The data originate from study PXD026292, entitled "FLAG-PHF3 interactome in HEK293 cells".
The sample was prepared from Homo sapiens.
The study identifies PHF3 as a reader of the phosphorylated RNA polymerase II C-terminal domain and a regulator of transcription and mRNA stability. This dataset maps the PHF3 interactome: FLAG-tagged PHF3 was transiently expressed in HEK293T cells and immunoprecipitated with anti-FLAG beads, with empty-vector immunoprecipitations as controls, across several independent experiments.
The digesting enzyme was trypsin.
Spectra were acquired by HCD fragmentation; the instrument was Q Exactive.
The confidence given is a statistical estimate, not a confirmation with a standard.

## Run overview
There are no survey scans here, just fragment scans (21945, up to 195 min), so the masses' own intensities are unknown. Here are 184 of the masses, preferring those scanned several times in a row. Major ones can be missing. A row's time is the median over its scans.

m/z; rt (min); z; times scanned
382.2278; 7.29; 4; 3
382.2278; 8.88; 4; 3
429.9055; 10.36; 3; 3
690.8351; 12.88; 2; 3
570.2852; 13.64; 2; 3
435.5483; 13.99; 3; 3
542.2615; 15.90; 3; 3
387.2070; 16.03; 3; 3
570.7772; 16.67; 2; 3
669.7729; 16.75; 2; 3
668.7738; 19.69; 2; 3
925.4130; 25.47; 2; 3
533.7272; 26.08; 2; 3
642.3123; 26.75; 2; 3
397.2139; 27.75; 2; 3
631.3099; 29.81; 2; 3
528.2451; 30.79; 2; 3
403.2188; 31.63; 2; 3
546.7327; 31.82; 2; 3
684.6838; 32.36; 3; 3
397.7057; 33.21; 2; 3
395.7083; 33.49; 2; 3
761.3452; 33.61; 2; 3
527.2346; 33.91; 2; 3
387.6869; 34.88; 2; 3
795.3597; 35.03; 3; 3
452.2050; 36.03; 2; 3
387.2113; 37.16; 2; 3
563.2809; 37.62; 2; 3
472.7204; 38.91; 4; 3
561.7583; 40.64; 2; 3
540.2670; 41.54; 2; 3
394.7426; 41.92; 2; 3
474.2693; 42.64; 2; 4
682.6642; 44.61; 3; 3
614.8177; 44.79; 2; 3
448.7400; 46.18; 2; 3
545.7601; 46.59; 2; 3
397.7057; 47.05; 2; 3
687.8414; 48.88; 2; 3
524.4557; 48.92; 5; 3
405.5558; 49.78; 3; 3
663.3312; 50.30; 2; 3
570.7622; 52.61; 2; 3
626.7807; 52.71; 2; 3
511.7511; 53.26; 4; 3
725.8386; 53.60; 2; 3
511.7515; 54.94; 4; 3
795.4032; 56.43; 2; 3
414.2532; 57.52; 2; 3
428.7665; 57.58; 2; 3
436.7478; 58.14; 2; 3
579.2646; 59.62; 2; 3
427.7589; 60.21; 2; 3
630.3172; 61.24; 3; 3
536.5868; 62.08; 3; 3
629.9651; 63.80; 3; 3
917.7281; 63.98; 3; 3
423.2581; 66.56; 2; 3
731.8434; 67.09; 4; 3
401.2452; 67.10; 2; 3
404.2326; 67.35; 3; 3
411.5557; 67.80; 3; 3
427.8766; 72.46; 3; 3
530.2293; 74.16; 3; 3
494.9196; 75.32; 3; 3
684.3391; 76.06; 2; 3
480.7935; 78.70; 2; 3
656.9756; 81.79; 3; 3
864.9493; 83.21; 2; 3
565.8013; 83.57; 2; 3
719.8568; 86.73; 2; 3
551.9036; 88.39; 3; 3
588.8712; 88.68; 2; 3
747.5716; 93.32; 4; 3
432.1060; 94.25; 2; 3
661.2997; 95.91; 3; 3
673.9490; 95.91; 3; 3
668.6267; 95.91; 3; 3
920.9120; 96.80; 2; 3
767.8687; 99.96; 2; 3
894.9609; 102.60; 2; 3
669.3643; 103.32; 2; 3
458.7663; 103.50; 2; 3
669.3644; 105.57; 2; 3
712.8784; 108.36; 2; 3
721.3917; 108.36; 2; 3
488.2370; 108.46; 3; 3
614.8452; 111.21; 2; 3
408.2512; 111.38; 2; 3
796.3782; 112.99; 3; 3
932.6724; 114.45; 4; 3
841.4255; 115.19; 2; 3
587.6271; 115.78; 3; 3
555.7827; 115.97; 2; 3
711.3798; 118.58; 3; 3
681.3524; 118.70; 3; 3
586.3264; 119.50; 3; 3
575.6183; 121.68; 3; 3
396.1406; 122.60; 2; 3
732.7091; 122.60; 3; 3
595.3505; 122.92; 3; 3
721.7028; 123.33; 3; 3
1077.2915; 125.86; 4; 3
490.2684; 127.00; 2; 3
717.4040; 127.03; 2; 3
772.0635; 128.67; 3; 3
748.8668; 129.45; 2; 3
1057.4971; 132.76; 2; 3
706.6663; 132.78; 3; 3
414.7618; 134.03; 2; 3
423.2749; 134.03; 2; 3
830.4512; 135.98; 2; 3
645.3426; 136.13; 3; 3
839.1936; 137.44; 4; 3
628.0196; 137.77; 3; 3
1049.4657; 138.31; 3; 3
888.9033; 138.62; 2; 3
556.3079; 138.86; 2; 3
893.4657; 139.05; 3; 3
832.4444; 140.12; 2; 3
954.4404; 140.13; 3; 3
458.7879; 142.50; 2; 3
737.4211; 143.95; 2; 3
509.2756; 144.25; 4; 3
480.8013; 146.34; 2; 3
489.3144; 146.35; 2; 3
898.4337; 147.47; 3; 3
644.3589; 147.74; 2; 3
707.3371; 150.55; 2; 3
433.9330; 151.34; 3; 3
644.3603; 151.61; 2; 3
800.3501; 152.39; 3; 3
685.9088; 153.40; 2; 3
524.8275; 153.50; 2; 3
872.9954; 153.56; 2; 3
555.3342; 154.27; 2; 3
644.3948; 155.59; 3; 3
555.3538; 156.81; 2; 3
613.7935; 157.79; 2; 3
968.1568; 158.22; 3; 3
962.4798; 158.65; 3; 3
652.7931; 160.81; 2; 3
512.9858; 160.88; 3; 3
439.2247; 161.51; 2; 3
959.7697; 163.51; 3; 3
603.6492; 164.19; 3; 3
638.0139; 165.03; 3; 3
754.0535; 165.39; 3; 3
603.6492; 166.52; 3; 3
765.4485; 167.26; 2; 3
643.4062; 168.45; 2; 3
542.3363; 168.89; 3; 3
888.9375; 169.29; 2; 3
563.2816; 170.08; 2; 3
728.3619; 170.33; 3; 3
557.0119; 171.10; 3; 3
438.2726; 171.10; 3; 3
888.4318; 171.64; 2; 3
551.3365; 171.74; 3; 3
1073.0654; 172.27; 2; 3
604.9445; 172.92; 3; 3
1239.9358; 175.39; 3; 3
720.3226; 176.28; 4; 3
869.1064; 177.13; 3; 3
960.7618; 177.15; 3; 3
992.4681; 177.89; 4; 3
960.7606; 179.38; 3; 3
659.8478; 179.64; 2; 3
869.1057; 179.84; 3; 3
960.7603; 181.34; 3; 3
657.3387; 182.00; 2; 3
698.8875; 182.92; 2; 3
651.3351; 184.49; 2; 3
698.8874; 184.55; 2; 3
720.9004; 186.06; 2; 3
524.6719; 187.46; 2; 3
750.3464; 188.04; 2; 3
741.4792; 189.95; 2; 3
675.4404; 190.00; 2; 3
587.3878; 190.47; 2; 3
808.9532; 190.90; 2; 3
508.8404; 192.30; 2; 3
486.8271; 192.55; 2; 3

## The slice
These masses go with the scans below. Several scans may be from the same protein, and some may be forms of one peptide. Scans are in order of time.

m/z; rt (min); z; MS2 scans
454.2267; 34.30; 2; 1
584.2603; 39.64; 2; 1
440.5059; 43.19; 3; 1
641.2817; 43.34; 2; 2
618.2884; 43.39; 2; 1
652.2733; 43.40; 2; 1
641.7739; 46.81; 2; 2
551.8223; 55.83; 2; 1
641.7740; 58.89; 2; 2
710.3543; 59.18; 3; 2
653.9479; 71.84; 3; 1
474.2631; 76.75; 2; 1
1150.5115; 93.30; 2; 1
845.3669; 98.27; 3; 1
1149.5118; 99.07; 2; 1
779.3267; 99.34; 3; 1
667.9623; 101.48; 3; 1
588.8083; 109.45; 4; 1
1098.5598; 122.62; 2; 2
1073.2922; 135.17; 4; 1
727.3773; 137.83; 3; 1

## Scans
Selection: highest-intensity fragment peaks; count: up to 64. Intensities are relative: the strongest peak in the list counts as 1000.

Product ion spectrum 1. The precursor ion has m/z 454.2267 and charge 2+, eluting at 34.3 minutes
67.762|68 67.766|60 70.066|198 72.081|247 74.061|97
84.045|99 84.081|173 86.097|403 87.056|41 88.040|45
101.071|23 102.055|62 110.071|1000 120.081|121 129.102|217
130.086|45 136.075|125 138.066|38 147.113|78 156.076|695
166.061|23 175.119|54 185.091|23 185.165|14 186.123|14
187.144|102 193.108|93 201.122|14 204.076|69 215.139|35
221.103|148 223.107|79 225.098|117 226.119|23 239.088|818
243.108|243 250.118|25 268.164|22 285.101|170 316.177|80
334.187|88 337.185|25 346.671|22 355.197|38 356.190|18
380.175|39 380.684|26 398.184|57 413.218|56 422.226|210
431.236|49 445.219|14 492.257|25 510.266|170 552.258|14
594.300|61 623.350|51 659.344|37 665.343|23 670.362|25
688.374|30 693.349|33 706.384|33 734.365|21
Interpreted peaks: 156.08 = y1, 243.11 = y2, 356.19 = y3, 413.22 = y4, 510.27 = y5, 623.35 = y6, 285.10 = b2, 398.18 = b3, 552.26 = b5, 665.34 = b6, 138.07 = y1-H2O, 225.10 = y2-H2O, 492.26 = y5-H2O, 706.38 = y7-CH4SO, 221.10 = b2-CH4SO, 334.19 = b3-CH4SO, 380.18 = b3-H2O, 431.24 = b4-CH4SO, 688.37 = b7-CH4SO, 734.37 = b7-H2O, 422.23 = p-CH4SO++, 445.22 = p-H2O++, 201.12 = int LS, 268.16 = int LPG, 355.20 = int PGLS, 70.07 = immonium P, 86.10 = immonium L/I, 110.07 = immonium H
Rank 1: HM[+15.9949]LPGLSH [0.95]
Protein: PHD finger protein 3 (PHF3, Q92576)

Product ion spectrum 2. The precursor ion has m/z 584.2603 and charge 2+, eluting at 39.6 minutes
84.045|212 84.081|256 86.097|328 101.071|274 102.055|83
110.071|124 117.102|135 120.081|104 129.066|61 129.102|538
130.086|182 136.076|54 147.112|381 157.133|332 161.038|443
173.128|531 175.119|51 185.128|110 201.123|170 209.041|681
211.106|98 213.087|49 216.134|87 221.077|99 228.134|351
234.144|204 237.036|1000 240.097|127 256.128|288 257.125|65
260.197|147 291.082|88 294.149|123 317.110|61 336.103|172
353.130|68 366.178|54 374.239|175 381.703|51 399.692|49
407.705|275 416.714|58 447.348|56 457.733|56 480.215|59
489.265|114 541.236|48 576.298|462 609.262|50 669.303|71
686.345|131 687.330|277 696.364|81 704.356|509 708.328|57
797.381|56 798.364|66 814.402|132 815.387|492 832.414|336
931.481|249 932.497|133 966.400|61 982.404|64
Interpreted peaks: 147.11 = y1, 260.20 = y2, 374.24 = y3, 489.27 = y4, 576.30 = y5, 704.36 = y6, 832.41 = y7, 416.71 = y7++, 931.48 = y8, 237.04 = b2, 336.10 = b3, 129.10 = y1-H2O, 130.09 = y1-NH3, 686.35 = y6-H2O, 687.33 = y6-NH3, 814.40 = y7-H2O, 815.39 = y7-NH3, 407.71 = y7-H2O++, 457.73 = y8-NH3++, 209.04 = a2, 228.13 = int VQ, 257.13 = int QQ, 317.11 = int SDN, 84.05 = immonium Q-NH3, 84.08 = immonium K-NH3, 86.10 = immonium L/I, 101.07 = immonium Q
Rank 1: SC[+45.9877]VQQSDNLK [0.99]
Protein: PHD finger protein 3 (PHF3, Q92576)

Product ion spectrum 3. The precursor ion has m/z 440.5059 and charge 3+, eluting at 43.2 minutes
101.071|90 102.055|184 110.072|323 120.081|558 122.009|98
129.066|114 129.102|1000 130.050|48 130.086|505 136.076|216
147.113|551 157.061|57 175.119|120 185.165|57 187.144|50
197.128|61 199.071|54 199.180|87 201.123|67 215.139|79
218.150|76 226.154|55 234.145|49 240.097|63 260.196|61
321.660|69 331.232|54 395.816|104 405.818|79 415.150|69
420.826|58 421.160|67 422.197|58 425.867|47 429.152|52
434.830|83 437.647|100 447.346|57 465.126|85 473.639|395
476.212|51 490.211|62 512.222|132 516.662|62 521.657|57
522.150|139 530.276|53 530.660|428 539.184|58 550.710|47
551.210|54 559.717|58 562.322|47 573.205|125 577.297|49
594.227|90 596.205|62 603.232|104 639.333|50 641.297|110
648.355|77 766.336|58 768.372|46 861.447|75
Interpreted peaks: 147.11 = y1, 260.20 = y2, 559.72 = y9++, 603.23 = y10++, 129.10 = y1-H2O, 130.09 = y1-NH3, 476.21 = y8-H2O++, 550.71 = y9-H2O++, 551.21 = y9-NH3++, 594.23 = y10-H2O++, 434.83 = p-NH3+++, 101.07 = immonium Q
Rank 1: NSC[+45.9877]VQQSDNLK plus a calcium ion in place of two protons (+37.947 Da), site not determined [0.40]; else another sequence or form [0.60]
Protein: PHD finger protein 3 (PHF3, Q92576), if the peptide is right

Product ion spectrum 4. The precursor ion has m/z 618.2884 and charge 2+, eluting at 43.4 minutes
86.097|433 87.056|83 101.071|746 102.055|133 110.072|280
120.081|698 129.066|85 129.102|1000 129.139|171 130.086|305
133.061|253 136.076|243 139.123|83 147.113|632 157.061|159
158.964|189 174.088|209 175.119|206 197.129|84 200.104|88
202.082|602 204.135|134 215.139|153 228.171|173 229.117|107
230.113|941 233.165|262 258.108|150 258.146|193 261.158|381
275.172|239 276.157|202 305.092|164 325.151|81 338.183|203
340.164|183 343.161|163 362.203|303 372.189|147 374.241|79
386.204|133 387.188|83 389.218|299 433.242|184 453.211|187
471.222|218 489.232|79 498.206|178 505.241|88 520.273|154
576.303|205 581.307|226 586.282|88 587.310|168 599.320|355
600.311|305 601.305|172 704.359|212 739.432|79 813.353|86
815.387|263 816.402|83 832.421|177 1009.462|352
Against scan 2, this peptide measures about 68.06 Da heavier. Shared peaks include scan 2's y1, y3, y5, y6 and y7. Shifted by that mass: scan 2's b2 to 305.09 (b3 here).
Interpreted peaks: 147.11 = y1, 374.24 = y3, 576.30 = y5, 704.36 = y6, 832.42 = y7, 202.08 = b2, 305.09 = b3, 129.10 = y1-H2O, 130.09 = y1-NH3, 815.39 = y7-NH3, 87.06 = a1, 174.09 = a2, 343.16 = int DNL, 86.10 = immonium L/I, 101.07 = immonium Q
Rank 1: NSCVQQSDNLK [0.99]
Protein: PHD finger protein 3 (PHF3, Q92576)

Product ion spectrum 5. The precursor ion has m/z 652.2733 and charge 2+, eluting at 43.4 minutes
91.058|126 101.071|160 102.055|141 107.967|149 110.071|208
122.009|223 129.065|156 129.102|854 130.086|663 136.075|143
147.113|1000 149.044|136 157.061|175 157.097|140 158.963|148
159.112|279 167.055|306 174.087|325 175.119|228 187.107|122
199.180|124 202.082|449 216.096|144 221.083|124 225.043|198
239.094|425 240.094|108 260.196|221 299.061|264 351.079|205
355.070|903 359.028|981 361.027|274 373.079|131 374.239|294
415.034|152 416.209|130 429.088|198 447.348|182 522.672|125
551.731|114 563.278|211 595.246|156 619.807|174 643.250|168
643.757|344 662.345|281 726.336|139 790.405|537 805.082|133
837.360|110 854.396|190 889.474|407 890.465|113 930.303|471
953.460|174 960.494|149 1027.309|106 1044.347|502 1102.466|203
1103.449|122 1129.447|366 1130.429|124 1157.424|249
Relative to scan 4, this peptide measures about 67.97 Da heavier. Recurring here: scan 4's b2, y1 and y3.
Interpreted peaks: 147.11 = y1, 260.20 = y2, 374.24 = y3, 726.34 = y6, 854.40 = y7, 953.46 = y8, 1102.47 = y9, 551.73 = y9++, 595.25 = y10++, 202.08 = b2, 351.08 = b3, 930.30 = b8, 1044.35 = b9, 1157.42 = b10, 129.10 = y1-H2O, 130.09 = y1-NH3, 837.36 = y7-NH3, 1027.31 = b9-NH3, 174.09 = a2, 643.76 = p-NH3++, 101.07 = immonium Q
Rank 1: NSC[+45.9877]VQQSDNLK + a sodium ion in place of a proton (+21.982 Da) (site open) [0.90]
Protein: PHD finger protein 3 (PHF3, Q92576)

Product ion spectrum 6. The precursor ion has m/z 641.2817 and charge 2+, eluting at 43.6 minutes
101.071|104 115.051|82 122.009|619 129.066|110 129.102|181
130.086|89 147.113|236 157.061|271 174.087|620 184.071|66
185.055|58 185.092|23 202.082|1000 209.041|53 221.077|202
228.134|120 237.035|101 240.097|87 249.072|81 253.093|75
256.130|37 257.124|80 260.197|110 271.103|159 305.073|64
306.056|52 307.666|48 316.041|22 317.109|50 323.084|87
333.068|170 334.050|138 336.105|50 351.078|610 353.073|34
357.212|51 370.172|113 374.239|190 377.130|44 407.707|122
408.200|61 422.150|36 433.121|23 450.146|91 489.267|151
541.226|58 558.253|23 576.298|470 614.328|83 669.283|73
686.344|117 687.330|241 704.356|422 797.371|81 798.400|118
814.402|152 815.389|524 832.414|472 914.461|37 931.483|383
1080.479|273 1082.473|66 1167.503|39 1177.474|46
Compared with scan 4, the neutral mass is about 45.99 Da heavier. The peaks in common include scan 4's b2, y1, y3, y5, y6 and y7. Moved by the same mass: that scan's b3 to 351.08.
Interpreted peaks: 147.11 = y1, 260.20 = y2, 374.24 = y3, 489.27 = y4, 576.30 = y5, 704.36 = y6, 832.41 = y7, 931.48 = y8, 1080.48 = y9, 1167.50 = y10, 202.08 = b2, 351.08 = b3, 450.15 = b4, 129.10 = y1-H2O, 130.09 = y1-NH3, 357.21 = y3-NH3, 686.34 = y6-H2O, 687.33 = y6-NH3, 814.40 = y7-H2O, 815.39 = y7-NH3, 407.71 = y7-H2O++, 408.20 = y7-NH3++, 914.46 = y8-NH3, 184.07 = b2-H2O, 185.06 = b2-NH3, 333.07 = b3-H2O, 334.05 = b3-NH3, 433.12 = b4-NH3, 174.09 = a2, 323.08 = a3, 422.15 = a4, 209.04 = int SC[+45.9877]-CO, 221.08 = int C[+45.9877]V-CO, 228.13 = int VQ, 237.04 = int SC[+45.9877], 249.07 = int C[+45.9877]V, 257.12 = int QQ, 317.11 = int SDN, 336.11 = int SC[+45.9877]V, 377.13 = int C[+45.9877]VQ, 101.07 = immonium Q
Rank 1: NSC[+45.9877]VQQSDNLK [0.99]
Protein: PHD finger protein 3 (PHF3, Q92576)

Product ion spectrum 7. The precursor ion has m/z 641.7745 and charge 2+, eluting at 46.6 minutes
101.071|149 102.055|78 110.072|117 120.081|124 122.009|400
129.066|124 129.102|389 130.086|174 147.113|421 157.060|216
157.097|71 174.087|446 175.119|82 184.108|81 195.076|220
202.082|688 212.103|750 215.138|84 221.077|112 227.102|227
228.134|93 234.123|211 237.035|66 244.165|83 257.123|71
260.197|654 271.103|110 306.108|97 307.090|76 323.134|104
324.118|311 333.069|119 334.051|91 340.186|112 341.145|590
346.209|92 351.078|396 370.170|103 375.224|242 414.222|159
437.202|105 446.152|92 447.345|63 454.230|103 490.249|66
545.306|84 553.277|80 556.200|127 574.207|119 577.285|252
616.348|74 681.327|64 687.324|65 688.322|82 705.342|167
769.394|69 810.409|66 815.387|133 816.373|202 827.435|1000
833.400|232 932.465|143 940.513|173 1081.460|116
Relative to scan 6, this peptide measures about 0.99 Da heavier. The peaks in common include scan 6's b2, b3, y1 and y2. Shifted by that mass: scan 6's y3 to 375.22, y4 to 490.25, y5 to 577.29, y6 to 705.34, y7 to 833.40.
Interpreted peaks: 147.11 = y1, 260.20 = y2, 375.22 = y3, 490.25 = y4, 577.29 = y5, 705.34 = y6, 833.40 = y7, 932.47 = y8, 1081.46 = y9, 202.08 = b2, 351.08 = b3, 129.10 = y1-H2O, 130.09 = y1-NH3, 687.32 = y6-H2O, 815.39 = y7-H2O, 816.37 = y7-NH3, 333.07 = b3-H2O, 334.05 = b3-NH3, 174.09 = a2, 446.15 = int QSDN[+0.9840], 101.07 = immonium Q
Rank 1: NSC[+45.9877]VQQSDN[+0.9840]LK [0.99]
Protein: PHD finger protein 3 (PHF3, Q92576)

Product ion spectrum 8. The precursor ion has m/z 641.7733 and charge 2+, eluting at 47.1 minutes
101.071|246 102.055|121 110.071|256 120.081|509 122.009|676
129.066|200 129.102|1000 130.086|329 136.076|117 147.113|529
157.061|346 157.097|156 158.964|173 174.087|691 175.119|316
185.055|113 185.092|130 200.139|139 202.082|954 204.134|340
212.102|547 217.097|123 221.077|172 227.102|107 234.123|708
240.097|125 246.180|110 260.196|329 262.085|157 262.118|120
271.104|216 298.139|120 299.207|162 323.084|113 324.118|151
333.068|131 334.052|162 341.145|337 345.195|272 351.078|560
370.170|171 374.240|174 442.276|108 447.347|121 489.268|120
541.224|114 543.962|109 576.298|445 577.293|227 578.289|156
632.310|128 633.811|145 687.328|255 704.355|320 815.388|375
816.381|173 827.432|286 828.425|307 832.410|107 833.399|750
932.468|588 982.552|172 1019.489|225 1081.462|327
Same precursor as scan 7. A modification may sit on another residue here, which would move the fragments between the two sites. Shared peaks include scan 7's b2, b3, y1, y2, y7, y8 and y9.
Interpreted peaks: 147.11 = y1, 260.20 = y2, 374.24 = y3, 489.27 = y4, 576.30 = y5, 704.36 = y6, 833.40 = y7, 932.47 = y8, 1081.46 = y9, 202.08 = b2, 351.08 = b3, 129.10 = y1-H2O, 130.09 = y1-NH3, 687.33 = y6-NH3, 815.39 = y7-H2O, 185.06 = b2-NH3, 333.07 = b3-H2O, 334.05 = b3-NH3, 174.09 = a2, 323.08 = a3, 101.07 = immonium Q
Rank 1: NSC[+45.9877]VQ[+0.9840]QSDNLK [0.95]
Protein: PHD finger protein 3 (PHF3, Q92576)

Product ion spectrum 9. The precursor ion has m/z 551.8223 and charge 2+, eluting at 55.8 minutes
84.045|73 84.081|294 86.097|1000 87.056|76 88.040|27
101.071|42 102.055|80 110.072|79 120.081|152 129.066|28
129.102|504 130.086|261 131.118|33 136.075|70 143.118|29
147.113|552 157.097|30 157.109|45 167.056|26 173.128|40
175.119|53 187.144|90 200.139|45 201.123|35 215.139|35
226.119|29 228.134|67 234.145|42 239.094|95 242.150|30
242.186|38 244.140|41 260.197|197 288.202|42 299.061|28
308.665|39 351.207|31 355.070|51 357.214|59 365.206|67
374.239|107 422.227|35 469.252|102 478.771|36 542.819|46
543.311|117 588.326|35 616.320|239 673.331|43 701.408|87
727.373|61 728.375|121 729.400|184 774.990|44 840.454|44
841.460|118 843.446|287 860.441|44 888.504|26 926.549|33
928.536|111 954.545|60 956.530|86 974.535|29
Interpreted peaks: 147.11 = y1, 260.20 = y2, 374.24 = y3, 244.14 = b2, 469.25 = b4, 616.32 = b5, 308.67 = b5++, 729.40 = b6, 365.21 = b6++, 843.45 = b7, 422.23 = b7++, 956.53 = b8, 478.77 = b8++, 129.10 = y1-H2O, 130.09 = y1-NH3, 242.19 = y2-H2O, 357.21 = y3-NH3, 588.33 = a5, 701.41 = a6, 928.54 = a8, 542.82 = p-H2O++, 543.31 = p-NH3++, 200.14 = int IN-CO, 226.12 = int PQ, 228.13 = int IN, 84.05 = immonium Q-NH3, 84.08 = immonium K-NH3, 86.10 = immonium L/I, 87.06 = immonium N, 101.07 = immonium Q, 120.08 = immonium F
Rank 1: RSPQFINLK [0.99]
Protein: PHD finger protein 3 (PHF3, Q92576)

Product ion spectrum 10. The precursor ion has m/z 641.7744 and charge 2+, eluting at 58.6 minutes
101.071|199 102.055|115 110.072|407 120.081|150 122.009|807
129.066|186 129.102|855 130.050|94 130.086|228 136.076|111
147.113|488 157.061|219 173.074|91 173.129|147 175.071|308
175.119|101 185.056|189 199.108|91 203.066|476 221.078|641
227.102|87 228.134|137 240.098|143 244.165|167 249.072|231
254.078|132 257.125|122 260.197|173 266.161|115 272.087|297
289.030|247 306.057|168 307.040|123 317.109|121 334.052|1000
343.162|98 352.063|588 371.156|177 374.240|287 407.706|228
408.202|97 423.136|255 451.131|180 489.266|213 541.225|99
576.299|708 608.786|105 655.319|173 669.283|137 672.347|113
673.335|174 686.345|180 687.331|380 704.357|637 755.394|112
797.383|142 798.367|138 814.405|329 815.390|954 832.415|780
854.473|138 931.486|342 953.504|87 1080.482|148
The same precursor as scan 8, but 12 min later. A modification may sit on another residue here, which would move the fragments between the two sites. Shared peaks include that scan's y1, y2, y3, y4, y5 and y6.
Interpreted peaks: 147.11 = y1, 260.20 = y2, 374.24 = y3, 489.27 = y4, 576.30 = y5, 704.36 = y6, 832.42 = y7, 931.49 = y8, 1080.48 = y9, 203.07 = b2, 352.06 = b3, 451.13 = b4, 129.10 = y1-H2O, 130.09 = y1-NH3, 686.35 = y6-H2O, 687.33 = y6-NH3, 814.41 = y7-H2O, 815.39 = y7-NH3, 407.71 = y7-H2O++, 408.20 = y7-NH3++, 185.06 = b2-H2O, 334.05 = b3-H2O, 175.07 = a2, 423.14 = a4, 221.08 = int C[+45.9877]V-CO, 228.13 = int VQ, 249.07 = int C[+45.9877]V, 257.13 = int QQ, 317.11 = int SDN, 343.16 = int DNL, 101.07 = immonium Q
Rank 1: N[+0.9840]SC[+45.9877]VQQSDNLK [0.98]
Protein: PHD finger protein 3 (PHF3, Q92576)

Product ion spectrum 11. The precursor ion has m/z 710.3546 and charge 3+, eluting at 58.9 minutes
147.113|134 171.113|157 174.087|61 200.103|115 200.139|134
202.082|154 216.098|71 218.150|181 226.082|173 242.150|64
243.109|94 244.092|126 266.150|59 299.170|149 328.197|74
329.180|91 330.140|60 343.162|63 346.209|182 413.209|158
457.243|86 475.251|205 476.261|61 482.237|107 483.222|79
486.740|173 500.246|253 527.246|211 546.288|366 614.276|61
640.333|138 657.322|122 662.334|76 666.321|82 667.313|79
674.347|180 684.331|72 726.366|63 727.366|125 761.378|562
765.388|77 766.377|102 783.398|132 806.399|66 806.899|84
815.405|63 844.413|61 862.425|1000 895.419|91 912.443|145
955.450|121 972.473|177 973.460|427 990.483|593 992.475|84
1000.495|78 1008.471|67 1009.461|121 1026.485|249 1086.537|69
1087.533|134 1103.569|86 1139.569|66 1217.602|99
Interpreted peaks: 147.11 = y1, 218.15 = y2, 346.21 = y3, 475.25 = y4, 546.29 = y5, 674.35 = y6, 761.38 = y7, 862.43 = y8, 990.48 = y9, 1103.57 = y10, 1217.60 = y11, 815.41 = y15++, 171.11 = b2, 299.17 = b3, 500.25 = b5, 684.33 = b7, 783.40 = b8, 912.44 = b9, 1026.49 = b10, 1139.57 = b11, 200.14 = y2-H2O, 328.20 = y3-H2O, 329.18 = y3-NH3, 457.24 = y4-H2O, 657.32 = y6-NH3, 844.41 = y8-H2O, 972.47 = y9-H2O, 973.46 = y9-NH3, 486.74 = y9-H2O++, 1086.54 = y10-NH3, 806.40 = y15-H2O++, 806.90 = y15-NH3++, 482.24 = b5-H2O, 483.22 = b5-NH3, 666.32 = b7-H2O, 765.39 = b8-H2O, 766.38 = b8-NH3, 895.42 = b9-NH3, 1008.47 = b10-H2O, 1009.46 = b10-NH3, 174.09 = int NS-CO, 200.10 = int AQ, 202.08 = int NS, 216.10 = int SQ, 226.08 = int EN-H2O, 242.15 = int IQ, 243.11 = int QN, 244.09 = int EN, 330.14 = int QNS, 343.16 = int VEN, 527.25 = int PSVEN, 640.33 = int PSVENI
Rank 1: VAQNSPSVENIQTSQAEQAK [0.99]
Protein: PHD finger protein 3 (PHF3, Q92576)

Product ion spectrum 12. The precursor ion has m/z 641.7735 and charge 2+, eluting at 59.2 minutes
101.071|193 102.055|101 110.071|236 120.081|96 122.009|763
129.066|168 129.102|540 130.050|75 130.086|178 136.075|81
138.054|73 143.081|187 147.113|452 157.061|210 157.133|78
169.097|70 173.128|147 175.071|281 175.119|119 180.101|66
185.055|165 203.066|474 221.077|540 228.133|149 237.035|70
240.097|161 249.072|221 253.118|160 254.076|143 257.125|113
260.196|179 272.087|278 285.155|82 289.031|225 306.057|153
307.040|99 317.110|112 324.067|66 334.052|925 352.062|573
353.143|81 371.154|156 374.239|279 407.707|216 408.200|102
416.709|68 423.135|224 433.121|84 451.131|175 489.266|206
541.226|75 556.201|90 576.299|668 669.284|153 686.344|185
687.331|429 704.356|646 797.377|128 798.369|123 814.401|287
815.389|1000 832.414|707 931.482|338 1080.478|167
The same precursor as scan 8, but 12 min later. A modification may sit on another residue here, which would move the fragments between the two sites. The peaks in common include scan 8's y1, y2, y3, y4, y5 and y6.
Interpreted peaks: 147.11 = y1, 260.20 = y2, 374.24 = y3, 489.27 = y4, 576.30 = y5, 704.36 = y6, 832.41 = y7, 416.71 = y7++, 931.48 = y8, 1080.48 = y9, 203.07 = b2, 352.06 = b3, 451.13 = b4, 129.10 = y1-H2O, 130.09 = y1-NH3, 686.34 = y6-H2O, 687.33 = y6-NH3, 814.40 = y7-H2O, 815.39 = y7-NH3, 407.71 = y7-H2O++, 408.20 = y7-NH3++, 185.06 = b2-H2O, 334.05 = b3-H2O, 433.12 = b4-H2O, 175.07 = a2, 324.07 = a3, 423.14 = a4, 221.08 = int C[+45.9877]V-CO, 228.13 = int VQ, 237.04 = int SC[+45.9877], 249.07 = int C[+45.9877]V, 257.13 = int QQ, 317.11 = int SDN, 101.07 = immonium Q
Rank 1: N[+0.9840]SC[+45.9877]VQQSDNLK [0.99]
Protein: PHD finger protein 3 (PHF3, Q92576)

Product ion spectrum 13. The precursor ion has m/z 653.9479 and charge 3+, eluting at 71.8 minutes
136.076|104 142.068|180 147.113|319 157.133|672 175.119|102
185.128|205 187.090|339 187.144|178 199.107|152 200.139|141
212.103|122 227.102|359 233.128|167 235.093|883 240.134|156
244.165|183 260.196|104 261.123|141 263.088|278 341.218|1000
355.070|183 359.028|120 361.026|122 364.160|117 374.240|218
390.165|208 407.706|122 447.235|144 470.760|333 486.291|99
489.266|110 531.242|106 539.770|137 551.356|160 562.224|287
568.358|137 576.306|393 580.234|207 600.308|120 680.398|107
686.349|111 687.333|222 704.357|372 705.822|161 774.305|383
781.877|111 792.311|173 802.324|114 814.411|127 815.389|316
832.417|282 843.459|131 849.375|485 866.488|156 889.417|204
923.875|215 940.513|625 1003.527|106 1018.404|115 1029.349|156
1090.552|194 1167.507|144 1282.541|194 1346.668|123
Against scan 10, this peptide measures about 677.29 Da heavier. Shared peaks include scan 10's y1, y2, y3, y4, y6 and y7. Moved by the same mass: that scan's b3 to 1029.35 (b9 here).
Interpreted peaks: 147.11 = y1, 260.20 = y2, 374.24 = y3, 489.27 = y4, 704.36 = y6, 832.42 = y7, 1167.51 = y10, 1282.54 = y11, 705.82 = y12++, 849.38 = y15++, 923.88 = y16++, 263.09 = b2, 1029.35 = b9, 686.35 = y6-H2O, 687.33 = y6-NH3, 814.41 = y7-H2O, 815.39 = y7-NH3, 407.71 = y7-H2O++, 235.09 = a2
Rank 1: LC[+45.9877]SAEKN[+0.9840]SC[+45.9877]VQQSDNLK [0.99]
Protein: PHD finger protein 3 (PHF3, Q92576)

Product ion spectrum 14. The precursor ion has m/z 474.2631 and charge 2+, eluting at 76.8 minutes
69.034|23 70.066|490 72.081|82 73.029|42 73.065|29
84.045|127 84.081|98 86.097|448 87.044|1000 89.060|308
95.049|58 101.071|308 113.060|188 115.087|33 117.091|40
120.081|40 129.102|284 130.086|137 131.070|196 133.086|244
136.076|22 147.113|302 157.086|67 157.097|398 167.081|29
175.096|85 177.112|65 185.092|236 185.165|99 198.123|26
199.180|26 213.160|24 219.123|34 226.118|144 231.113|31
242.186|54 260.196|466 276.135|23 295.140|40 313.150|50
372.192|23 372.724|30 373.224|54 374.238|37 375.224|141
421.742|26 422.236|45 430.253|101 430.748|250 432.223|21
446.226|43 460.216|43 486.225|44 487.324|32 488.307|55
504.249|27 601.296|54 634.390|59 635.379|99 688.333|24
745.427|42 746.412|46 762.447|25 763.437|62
Compared with scan 9, this peptide measures about 155.12 Da lighter. Recurring here: that scan's y1 and y2. Moved by the same mass: that scan's b7 to 688.33 (b6 here).
Interpreted peaks: 147.11 = y1, 260.20 = y2, 375.22 = y3, 488.31 = y4, 635.38 = y5, 763.44 = y6, 430.75 = y7++, 185.09 = b2, 313.15 = b3, 460.22 = b4, 688.33 = b6, 129.10 = y1-H2O, 130.09 = y1-NH3, 242.19 = y2-H2O, 746.41 = y6-NH3, 422.24 = y7-NH3++, 167.08 = b2-H2O, 295.14 = b3-H2O, 157.10 = a2, 432.22 = a4, 198.12 = int PQ-CO, 226.12 = int PQ, 276.14 = int QF, 601.30 = int PQFIN[+0.9840], 70.07 = immonium P, 84.05 = immonium Q-NH3, 84.08 = immonium K-NH3, 86.10 = immonium L/I, 101.07 = immonium Q, 120.08 = immonium F
Rank 1: SPQFIN[+0.9840]LK [0.99]
Protein: PHD finger protein 3 (PHF3, Q92576)

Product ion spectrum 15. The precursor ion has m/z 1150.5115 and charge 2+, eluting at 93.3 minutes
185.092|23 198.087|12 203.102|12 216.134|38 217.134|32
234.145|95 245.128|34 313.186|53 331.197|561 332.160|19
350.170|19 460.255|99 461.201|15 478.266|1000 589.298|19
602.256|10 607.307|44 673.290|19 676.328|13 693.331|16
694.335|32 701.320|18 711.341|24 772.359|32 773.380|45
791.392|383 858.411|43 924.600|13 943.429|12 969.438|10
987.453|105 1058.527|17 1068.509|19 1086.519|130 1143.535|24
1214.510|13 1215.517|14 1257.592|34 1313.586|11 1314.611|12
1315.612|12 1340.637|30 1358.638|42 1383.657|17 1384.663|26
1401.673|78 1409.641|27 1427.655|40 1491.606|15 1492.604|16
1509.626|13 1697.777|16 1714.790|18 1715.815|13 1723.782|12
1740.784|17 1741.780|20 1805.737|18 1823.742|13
Interpreted peaks: 234.15 = y2, 331.20 = y3, 478.27 = y4, 607.31 = y5, 694.34 = y6, 791.39 = y7, 1214.51 = y11, 711.34 = b8, 858.41 = b9, 987.45 = b10, 1086.52 = b11, 1143.54 = b12, 1257.59 = b13, 1358.64 = b14, 1509.63 = b15, 216.13 = y2-H2O, 313.19 = y3-H2O, 460.26 = y4-H2O, 589.30 = y5-H2O, 676.33 = y6-H2O, 773.38 = y7-H2O, 198.09 = b3-H2O, 693.33 = b8-H2O, 969.44 = b10-H2O, 1068.51 = b11-H2O, 1491.61 = b15-H2O, 1492.60 = b15-NH3, 1805.74 = b18-NH3, 1058.53 = a11, 185.09 = int PS, 217.13 = int FP-CO, 245.13 = int FP, 332.16 = int FPS, 461.20 = int PSEF, 1215.52 = y11 13C
Rank 1: GSAVATSHFEVGNTC[+47.9847]PSEFPSK [0.90]
Protein: PHD finger protein 3 (PHF3, Q92576)

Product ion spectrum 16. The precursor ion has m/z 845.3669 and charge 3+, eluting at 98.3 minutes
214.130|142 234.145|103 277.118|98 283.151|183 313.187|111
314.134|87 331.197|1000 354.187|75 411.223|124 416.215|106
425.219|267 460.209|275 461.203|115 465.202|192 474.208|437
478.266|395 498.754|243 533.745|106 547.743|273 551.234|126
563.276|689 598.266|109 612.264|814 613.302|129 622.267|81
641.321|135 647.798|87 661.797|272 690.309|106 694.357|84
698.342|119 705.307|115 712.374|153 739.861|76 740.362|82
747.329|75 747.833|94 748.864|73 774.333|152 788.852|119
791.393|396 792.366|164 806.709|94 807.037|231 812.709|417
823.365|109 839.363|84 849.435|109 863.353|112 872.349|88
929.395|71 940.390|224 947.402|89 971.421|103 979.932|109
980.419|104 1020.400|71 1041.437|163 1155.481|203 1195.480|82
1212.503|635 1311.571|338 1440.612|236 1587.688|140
Relative to scan 15, this peptide measures about 234.07 Da heavier. Shared peaks include scan 15's y2, y3, y4 and y7.
Interpreted peaks: 234.15 = y2, 331.20 = y3, 478.27 = y4, 791.39 = y7, 940.39 = y8, 1041.44 = y9, 1155.48 = y10, 1212.50 = y11, 1311.57 = y12, 1440.61 = y13, 1587.69 = y14, 214.13 = b2, 551.23 = b5, 622.27 = b6, 947.40 = b9, 474.21 = b9++, 547.74 = b10++, 612.26 = b11++, 661.80 = b12++, 690.31 = b13++, 747.33 = b14++, 872.35 = b16++, 313.19 = y3-H2O, 1195.48 = y11-NH3, 283.15 = b3-H3PO4, 354.19 = b4-H3PO4, 705.31 = b7-H2O, 712.37 = b8-H3PO4, 849.44 = b9-H3PO4, 929.40 = b9-H2O, 425.22 = b9-H3PO4++, 465.20 = b9-H2O++, 498.75 = b10-H3PO4++, 563.28 = b11-H3PO4++, 641.32 = b13-H3PO4++, 698.34 = b14-H3PO4++, 748.86 = b15-H3PO4++, 788.85 = b15-H2O++, 823.37 = b16-H3PO4++, 863.35 = b16-H2O++, 979.93 = b19-H3PO4++, 1020.40 = b19-NH3++, 812.71 = p-H3PO4+++, 839.36 = p-H2O+++, 277.12 = int FE, 314.13 = int PSE, 461.20 = int PSEF, 747.83 = b14++ 13C
Rank 1: RGS[+79.9663]AVATSHFEVGNTC[+45.9877]PSEFPSK [0.98]
Protein: PHD finger protein 3 (PHF3, Q92576)

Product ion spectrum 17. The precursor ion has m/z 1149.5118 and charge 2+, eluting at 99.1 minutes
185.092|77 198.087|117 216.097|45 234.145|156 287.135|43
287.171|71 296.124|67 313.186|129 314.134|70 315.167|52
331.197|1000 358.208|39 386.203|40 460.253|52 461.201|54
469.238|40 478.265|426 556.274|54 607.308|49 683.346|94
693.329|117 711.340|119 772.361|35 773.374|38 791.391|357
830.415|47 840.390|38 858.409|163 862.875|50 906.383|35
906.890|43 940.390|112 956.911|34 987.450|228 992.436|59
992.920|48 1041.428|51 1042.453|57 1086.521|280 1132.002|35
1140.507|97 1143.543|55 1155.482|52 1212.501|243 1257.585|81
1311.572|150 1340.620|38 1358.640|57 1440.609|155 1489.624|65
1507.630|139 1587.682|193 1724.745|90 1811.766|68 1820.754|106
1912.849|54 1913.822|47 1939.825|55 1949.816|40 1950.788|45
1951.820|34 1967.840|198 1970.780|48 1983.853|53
Against scan 15, this peptide measures about 2.00 Da lighter. Recurring here: that scan's b12, b13, b14, y2, y3, y4, y5 and y7. Shifted by that mass: scan 15's b15 to 1507.63, y11 to 1212.50.
Interpreted peaks: 234.15 = y2, 331.20 = y3, 478.27 = y4, 607.31 = y5, 791.39 = y7, 940.39 = y8, 1041.43 = y9, 1155.48 = y10, 1212.50 = y11, 1311.57 = y12, 1440.61 = y13, 1587.68 = y14, 1724.75 = y15, 862.88 = y15++, 1811.77 = y16, 906.38 = y16++, 956.91 = y17++, 1983.85 = y18, 992.44 = y18++, 216.10 = b3, 315.17 = b4, 386.20 = b5, 711.34 = b8, 858.41 = b9, 987.45 = b10, 1086.52 = b11, 1143.54 = b12, 1257.59 = b13, 1358.64 = b14, 1507.63 = b15, 1820.75 = b18, 1967.84 = b19, 313.19 = y3-H2O, 460.25 = y4-H2O, 198.09 = b3-H2O, 469.24 = b6-H2O, 556.27 = b7-H2O, 693.33 = b8-H2O, 1340.62 = b14-H2O, 1489.62 = b15-H2O, 1949.82 = b19-H2O, 1950.79 = b19-NH3, 287.17 = a4, 358.21 = a5, 683.35 = a8, 830.42 = a9, 1939.83 = a19, 1140.51 = p-H2O++, 185.09 = int PS, 296.12 = int PSE-H2O, 314.13 = int PSE, 461.20 = int PSEF, 906.89 = y16++ 13C
Rank 1: GSAVATSHFEVGNTC[+45.9877]PSEFPSK [0.99]
Protein: PHD finger protein 3 (PHF3, Q92576)

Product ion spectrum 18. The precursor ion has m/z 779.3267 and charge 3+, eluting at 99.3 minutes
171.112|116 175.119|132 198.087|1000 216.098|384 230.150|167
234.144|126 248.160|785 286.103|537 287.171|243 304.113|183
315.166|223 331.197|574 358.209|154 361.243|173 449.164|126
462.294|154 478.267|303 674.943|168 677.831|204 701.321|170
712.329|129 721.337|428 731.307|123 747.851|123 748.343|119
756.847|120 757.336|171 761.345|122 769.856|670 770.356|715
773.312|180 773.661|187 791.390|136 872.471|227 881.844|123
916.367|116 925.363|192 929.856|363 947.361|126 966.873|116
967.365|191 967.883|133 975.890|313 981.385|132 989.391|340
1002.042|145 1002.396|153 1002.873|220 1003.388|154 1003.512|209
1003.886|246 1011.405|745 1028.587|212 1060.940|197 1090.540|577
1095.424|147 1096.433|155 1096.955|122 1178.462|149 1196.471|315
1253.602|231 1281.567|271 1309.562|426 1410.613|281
Interpreted peaks: 234.14 = y2, 331.20 = y3, 478.27 = y4, 791.39 = y7, 881.84 = y15++, 925.36 = y16++, 975.89 = y17++, 1011.41 = y18++, 1060.94 = y19++, 731.31 = y20+++, 216.10 = b3, 315.17 = b4, 929.86 = b18++, 1003.39 = b19++, 1095.42 = b21++, 966.87 = y17-H2O++, 967.37 = y17-NH3++, 1002.40 = y18-H2O++, 198.09 = b3-H2O, 287.17 = a4, 1003.89 = b19++ 13C
Rank 1: GSAVATSHFEVGNTC[+45.9877]PSEFPSK plus a calcium ion in place of two protons (+37.947 Da), site not determined [0.40]; else another sequence or form [0.60]
Protein: PHD finger protein 3 (PHF3, Q92576), if the peptide is right

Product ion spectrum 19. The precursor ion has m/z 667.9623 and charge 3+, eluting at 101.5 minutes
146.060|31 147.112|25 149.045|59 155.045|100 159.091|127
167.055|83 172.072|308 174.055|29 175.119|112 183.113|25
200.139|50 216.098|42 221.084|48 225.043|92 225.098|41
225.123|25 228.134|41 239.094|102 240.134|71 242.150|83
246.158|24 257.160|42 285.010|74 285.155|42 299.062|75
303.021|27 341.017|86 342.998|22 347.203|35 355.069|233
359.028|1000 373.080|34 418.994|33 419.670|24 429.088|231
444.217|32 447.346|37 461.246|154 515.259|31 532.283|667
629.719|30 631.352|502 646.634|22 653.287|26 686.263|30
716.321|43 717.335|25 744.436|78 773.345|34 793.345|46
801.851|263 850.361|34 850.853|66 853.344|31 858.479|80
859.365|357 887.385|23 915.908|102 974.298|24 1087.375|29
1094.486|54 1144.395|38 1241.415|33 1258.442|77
Interpreted peaks: 175.12 = y1, 246.16 = y2, 347.20 = y3, 461.25 = y4, 532.28 = y5, 631.35 = y6, 744.44 = y7, 858.48 = y8, 716.32 = y13++, 773.35 = y14++, 801.85 = y15++, 859.37 = y16++, 915.91 = y17++, 172.07 = b2, 285.16 = b3, 1144.40 = b11, 1258.44 = b12, 444.22 = y4-NH3, 515.26 = y5-NH3, 793.35 = y15-NH3++, 850.36 = y16-H2O++, 850.85 = y16-NH3++, 155.05 = b2-NH3, 653.29 = b7-NH3, 1241.42 = b12-NH3, 257.16 = a3, 200.14 = int NI-CO, 216.10 = int NT, 228.13 = int NI
Rank 1: GNIDGNVSC[+45.9877]SENLVANTAR, carrying a sodium ion in place of a proton (+21.982 Da) at an undetermined site [0.90]
Protein: PHD finger protein 3 (PHF3, Q92576)

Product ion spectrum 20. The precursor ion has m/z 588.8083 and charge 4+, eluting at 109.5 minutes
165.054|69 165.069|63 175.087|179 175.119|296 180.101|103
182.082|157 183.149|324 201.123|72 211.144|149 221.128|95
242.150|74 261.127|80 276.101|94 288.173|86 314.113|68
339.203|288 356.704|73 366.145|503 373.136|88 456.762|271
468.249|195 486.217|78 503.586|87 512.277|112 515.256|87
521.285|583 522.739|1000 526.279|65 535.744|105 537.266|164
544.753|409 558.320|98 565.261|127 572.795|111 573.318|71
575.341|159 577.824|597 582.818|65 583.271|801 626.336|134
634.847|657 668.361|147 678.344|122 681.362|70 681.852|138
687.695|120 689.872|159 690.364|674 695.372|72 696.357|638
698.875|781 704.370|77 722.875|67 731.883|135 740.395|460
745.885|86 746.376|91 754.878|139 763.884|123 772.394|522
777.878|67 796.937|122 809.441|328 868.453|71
Interpreted peaks: 175.12 = y1, 575.34 = y4, 288.17 = y4++, 356.70 = y5++, 456.76 = y7++, 521.29 = y8++, 577.82 = y9++, 634.85 = y10++, 698.88 = y11++, 772.39 = y12++, 211.14 = b2, 339.20 = b3, 468.25 = b4, 583.27 = b5, 696.36 = b6, 809.44 = b7, 558.32 = y4-NH3, 695.37 = y5-NH3, 512.28 = y8-H2O++, 626.34 = y10-NH3++, 689.87 = y11-H2O++, 690.36 = y11-NH3++, 740.40 = y12-CH4SO++, 763.88 = y12-NH3++, 565.26 = b5-H2O, 678.34 = b6-H2O, 183.15 = a2, 668.36 = a6, 201.12 = int TV, 242.15 = int LQ, 261.13 = int LM[+15.9949], 276.10 = int M[+15.9949]Q, 373.14 = int QED, 486.22 = int LQED
Rank 1: PLQEDILM[+15.9949]QNIETVHPFRR [0.99]
Protein: PHD finger protein 3 (PHF3, Q92576)

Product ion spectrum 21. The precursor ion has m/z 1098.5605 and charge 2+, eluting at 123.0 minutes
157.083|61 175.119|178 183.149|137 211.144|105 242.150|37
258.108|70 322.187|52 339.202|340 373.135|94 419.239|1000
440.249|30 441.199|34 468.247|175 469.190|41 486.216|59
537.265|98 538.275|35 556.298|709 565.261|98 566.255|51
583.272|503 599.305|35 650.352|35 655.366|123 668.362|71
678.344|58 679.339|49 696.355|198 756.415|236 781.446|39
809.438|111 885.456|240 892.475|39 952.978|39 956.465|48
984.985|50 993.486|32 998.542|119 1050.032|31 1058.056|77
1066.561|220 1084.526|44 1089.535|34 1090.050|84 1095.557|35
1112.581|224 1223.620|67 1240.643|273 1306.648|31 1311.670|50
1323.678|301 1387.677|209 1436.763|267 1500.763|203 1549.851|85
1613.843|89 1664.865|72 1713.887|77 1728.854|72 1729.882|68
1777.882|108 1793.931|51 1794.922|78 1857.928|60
Compared with scan 20, the neutral mass is about 156.10 Da lighter. Recurring here: that scan's b2, b3, b4, b5, b6, b7 and y1. Shifted by that mass: scan 20's y4 to 419.24 (y3 here).
Interpreted peaks: 175.12 = y1, 322.19 = y2, 419.24 = y3, 556.30 = y4, 655.37 = y5, 756.42 = y6, 885.46 = y7, 998.54 = y8, 1112.58 = y9, 1240.64 = y10, 1387.68 = y11, 1500.76 = y12, 1613.84 = y13, 1857.93 = y15, 993.49 = y16++, 1050.03 = y17++, 211.14 = b2, 339.20 = b3, 468.25 = b4, 583.27 = b5, 696.36 = b6, 809.44 = b7, 956.47 = b8, 1084.53 = b9, 1311.67 = b11, 1777.88 = b15, 1095.56 = y9-NH3, 1223.62 = y10-NH3, 1323.68 = y11-CH4SO, 1436.76 = y12-CH4SO, 1549.85 = y13-CH4SO, 1664.87 = y14-CH4SO, 984.99 = y16-NH3++, 565.26 = b5-H2O, 678.34 = b6-H2O, 892.48 = b8-CH4SO, 1713.89 = b15-CH4SO, 183.15 = a2, 440.25 = a4, 668.36 = a6, 781.45 = a7, 1066.56 = p-CH4SO++, 1090.05 = p-NH3++, 242.15 = int LQ, 258.11 = int QE, 373.14 = int QED, 486.22 = int LQED
Rank 1: PLQEDILM[+15.9949]QNIETVHPFR [0.99]
Protein: PHD finger protein 3 (PHF3, Q92576)

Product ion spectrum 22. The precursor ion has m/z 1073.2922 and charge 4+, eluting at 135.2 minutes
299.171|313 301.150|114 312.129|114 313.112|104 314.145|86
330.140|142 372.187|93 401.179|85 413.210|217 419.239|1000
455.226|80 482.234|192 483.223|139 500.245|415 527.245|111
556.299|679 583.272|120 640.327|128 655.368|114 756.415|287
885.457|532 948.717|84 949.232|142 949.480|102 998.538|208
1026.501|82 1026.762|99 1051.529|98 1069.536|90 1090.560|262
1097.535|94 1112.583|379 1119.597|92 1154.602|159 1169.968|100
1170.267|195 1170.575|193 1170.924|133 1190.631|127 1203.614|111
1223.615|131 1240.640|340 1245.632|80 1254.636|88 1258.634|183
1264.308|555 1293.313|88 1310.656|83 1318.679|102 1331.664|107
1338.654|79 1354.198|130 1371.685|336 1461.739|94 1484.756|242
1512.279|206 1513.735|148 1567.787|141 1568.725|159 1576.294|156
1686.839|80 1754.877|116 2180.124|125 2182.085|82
Compared with scan 21, the neutral mass is about 2094.03 Da heavier. The peaks in common include scan 21's y3, y4, y5, y6, y7, y8, y9 and y10.
Interpreted peaks: 419.24 = y3, 556.30 = y4, 655.37 = y5, 756.42 = y6, 885.46 = y7, 998.54 = y8, 1112.58 = y9, 1240.64 = y10, 1371.69 = y11, 1484.76 = y12, 2180.12 = y18, 1090.56 = y18++, 1154.60 = y19++, 1318.68 = y22++, 1354.20 = y23++, 1461.74 = y25++, 1512.28 = y26++, 1576.29 = y27++, 1264.31 = y33+++, 1293.31 = y34+++, 299.17 = b3, 413.21 = b4, 500.25 = b5, 1223.62 = y10-NH3, 1245.63 = y21-NH3++, 1567.79 = y27-NH3++, 482.23 = b5-H2O, 483.22 = b5-NH3, 1338.65 = b25-NH3++, 312.13 = int QNS-H2O, 314.15 = int AQN, 330.14 = int QNS, 401.18 = int AQNS, 527.25 = int PSVEN, 583.27 = int PLQED, 640.33 = int PSVENI
Rank 1: VAQNSPSVENIQTSQAEQAKPLQEDILMQNIETVHPFR [0.99]
Protein: PHD finger protein 3 (PHF3, Q92576)

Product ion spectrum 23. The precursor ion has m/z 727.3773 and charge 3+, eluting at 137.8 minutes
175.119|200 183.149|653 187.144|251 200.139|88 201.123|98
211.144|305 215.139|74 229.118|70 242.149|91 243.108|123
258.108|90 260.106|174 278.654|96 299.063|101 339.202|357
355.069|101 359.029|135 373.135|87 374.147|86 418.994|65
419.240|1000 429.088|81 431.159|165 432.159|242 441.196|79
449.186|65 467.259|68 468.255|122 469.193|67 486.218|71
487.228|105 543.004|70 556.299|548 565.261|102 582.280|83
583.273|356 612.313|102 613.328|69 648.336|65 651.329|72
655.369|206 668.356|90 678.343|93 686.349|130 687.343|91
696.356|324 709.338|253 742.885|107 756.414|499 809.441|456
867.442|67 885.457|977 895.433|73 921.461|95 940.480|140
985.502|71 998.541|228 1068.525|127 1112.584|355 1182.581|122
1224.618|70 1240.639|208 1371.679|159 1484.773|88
Compared with scan 21, this peptide measures about 16.00 Da lighter. The peaks in common include scan 21's y3, y4, y5, y6, y7, y8, y9 and y10. Shifted by that mass, divided by the ion's charge: that scan's b8 to 940.48, y11 to 1371.68, y12 to 1484.77, y16++ to 985.50.
Interpreted peaks: 175.12 = y1, 419.24 = y3, 556.30 = y4, 278.65 = y4++, 655.37 = y5, 756.41 = y6, 885.46 = y7, 998.54 = y8, 1112.58 = y9, 1240.64 = y10, 1371.68 = y11, 686.35 = y11++, 1484.77 = y12, 742.89 = y12++, 921.46 = y15++, 985.50 = y16++, 211.14 = b2, 339.20 = b3, 583.27 = b5, 696.36 = b6, 809.44 = b7, 940.48 = b8, 1182.58 = b10, 867.44 = y7-H2O, 612.31 = y10-NH3++, 565.26 = b5-H2O, 678.34 = b6-H2O, 183.15 = a2, 201.12 = int TV, 229.12 = int DI, 242.15 = int LQ, 243.11 = int QN, 258.11 = int QE, 260.11 = int MQ, 373.14 = int QED, 374.15 = int MQN, 486.22 = int LQED
Rank 1: PLQEDILMQNIETVHPFR [0.99]
Protein: PHD finger protein 3 (PHF3, Q92576)

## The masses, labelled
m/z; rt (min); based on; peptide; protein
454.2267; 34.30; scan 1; HM[+15.9949]LPGLSH; PHF3
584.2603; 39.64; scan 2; SC[+45.9877]VQQSDNLK; PHF3
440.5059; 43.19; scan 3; NSC[+45.9877]VQQSDNLK with a calcium ion in place of two protons (+37.947 Da); the site is not settled (only a guess); PHF3, if the peptide is right
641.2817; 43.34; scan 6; NSC[+45.9877]VQQSDNLK; PHF3
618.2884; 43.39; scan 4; NSCVQQSDNLK; PHF3
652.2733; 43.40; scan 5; NSC[+45.9877]VQQSDNLK and a sodium ion in place of a proton (+21.982 Da), position not fixed by the fragments; PHF3
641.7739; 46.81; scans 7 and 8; NSC[+45.9877]VQQSDN[+0.9840]LK; PHF3
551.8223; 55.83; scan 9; RSPQFINLK; PHF3
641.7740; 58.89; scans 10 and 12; N[+0.9840]SC[+45.9877]VQQSDNLK; PHF3
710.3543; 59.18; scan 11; VAQNSPSVENIQTSQAEQAK; PHF3
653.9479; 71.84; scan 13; LC[+45.9877]SAEKN[+0.9840]SC[+45.9877]VQQSDNLK; PHF3
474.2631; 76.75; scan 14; SPQFIN[+0.9840]LK; PHF3
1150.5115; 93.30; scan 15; GSAVATSHFEVGNTC[+47.9847]PSEFPSK; PHF3
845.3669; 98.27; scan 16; RGS[+79.9663]AVATSHFEVGNTC[+45.9877]PSEFPSK; PHF3
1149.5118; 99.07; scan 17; GSAVATSHFEVGNTC[+45.9877]PSEFPSK; PHF3
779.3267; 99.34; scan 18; GSAVATSHFEVGNTC[+45.9877]PSEFPSK with a calcium ion in place of two protons (+37.947 Da) (unlocalised) (only a guess); PHF3, if the peptide is right
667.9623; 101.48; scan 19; GNIDGNVSC[+45.9877]SENLVANTAR + a sodium ion in place of a proton (+21.982 Da) (site open); PHF3
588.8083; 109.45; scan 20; PLQEDILM[+15.9949]QNIETVHPFRR; PHF3
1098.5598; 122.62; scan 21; PLQEDILM[+15.9949]QNIETVHPFR; PHF3
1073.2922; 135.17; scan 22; VAQNSPSVENIQTSQAEQAKPLQEDILMQNIETVHPFR; PHF3
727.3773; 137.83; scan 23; PLQEDILMQNIETVHPFR; PHF3

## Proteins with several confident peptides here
- Scans 1, 2, 4, 5, 6, 7, 8, 9, 10, 11, 12, 13, 14, 15, 16, 17, 19, 20, 21, 22 and 23: 13 peptides of PHD finger protein 3 (PHF3, Q92576). These scans cover residues 1623-1649, 1679-1686 and 1701-1778 of its 2039 residues. Scans 3 and 18 may belong here too.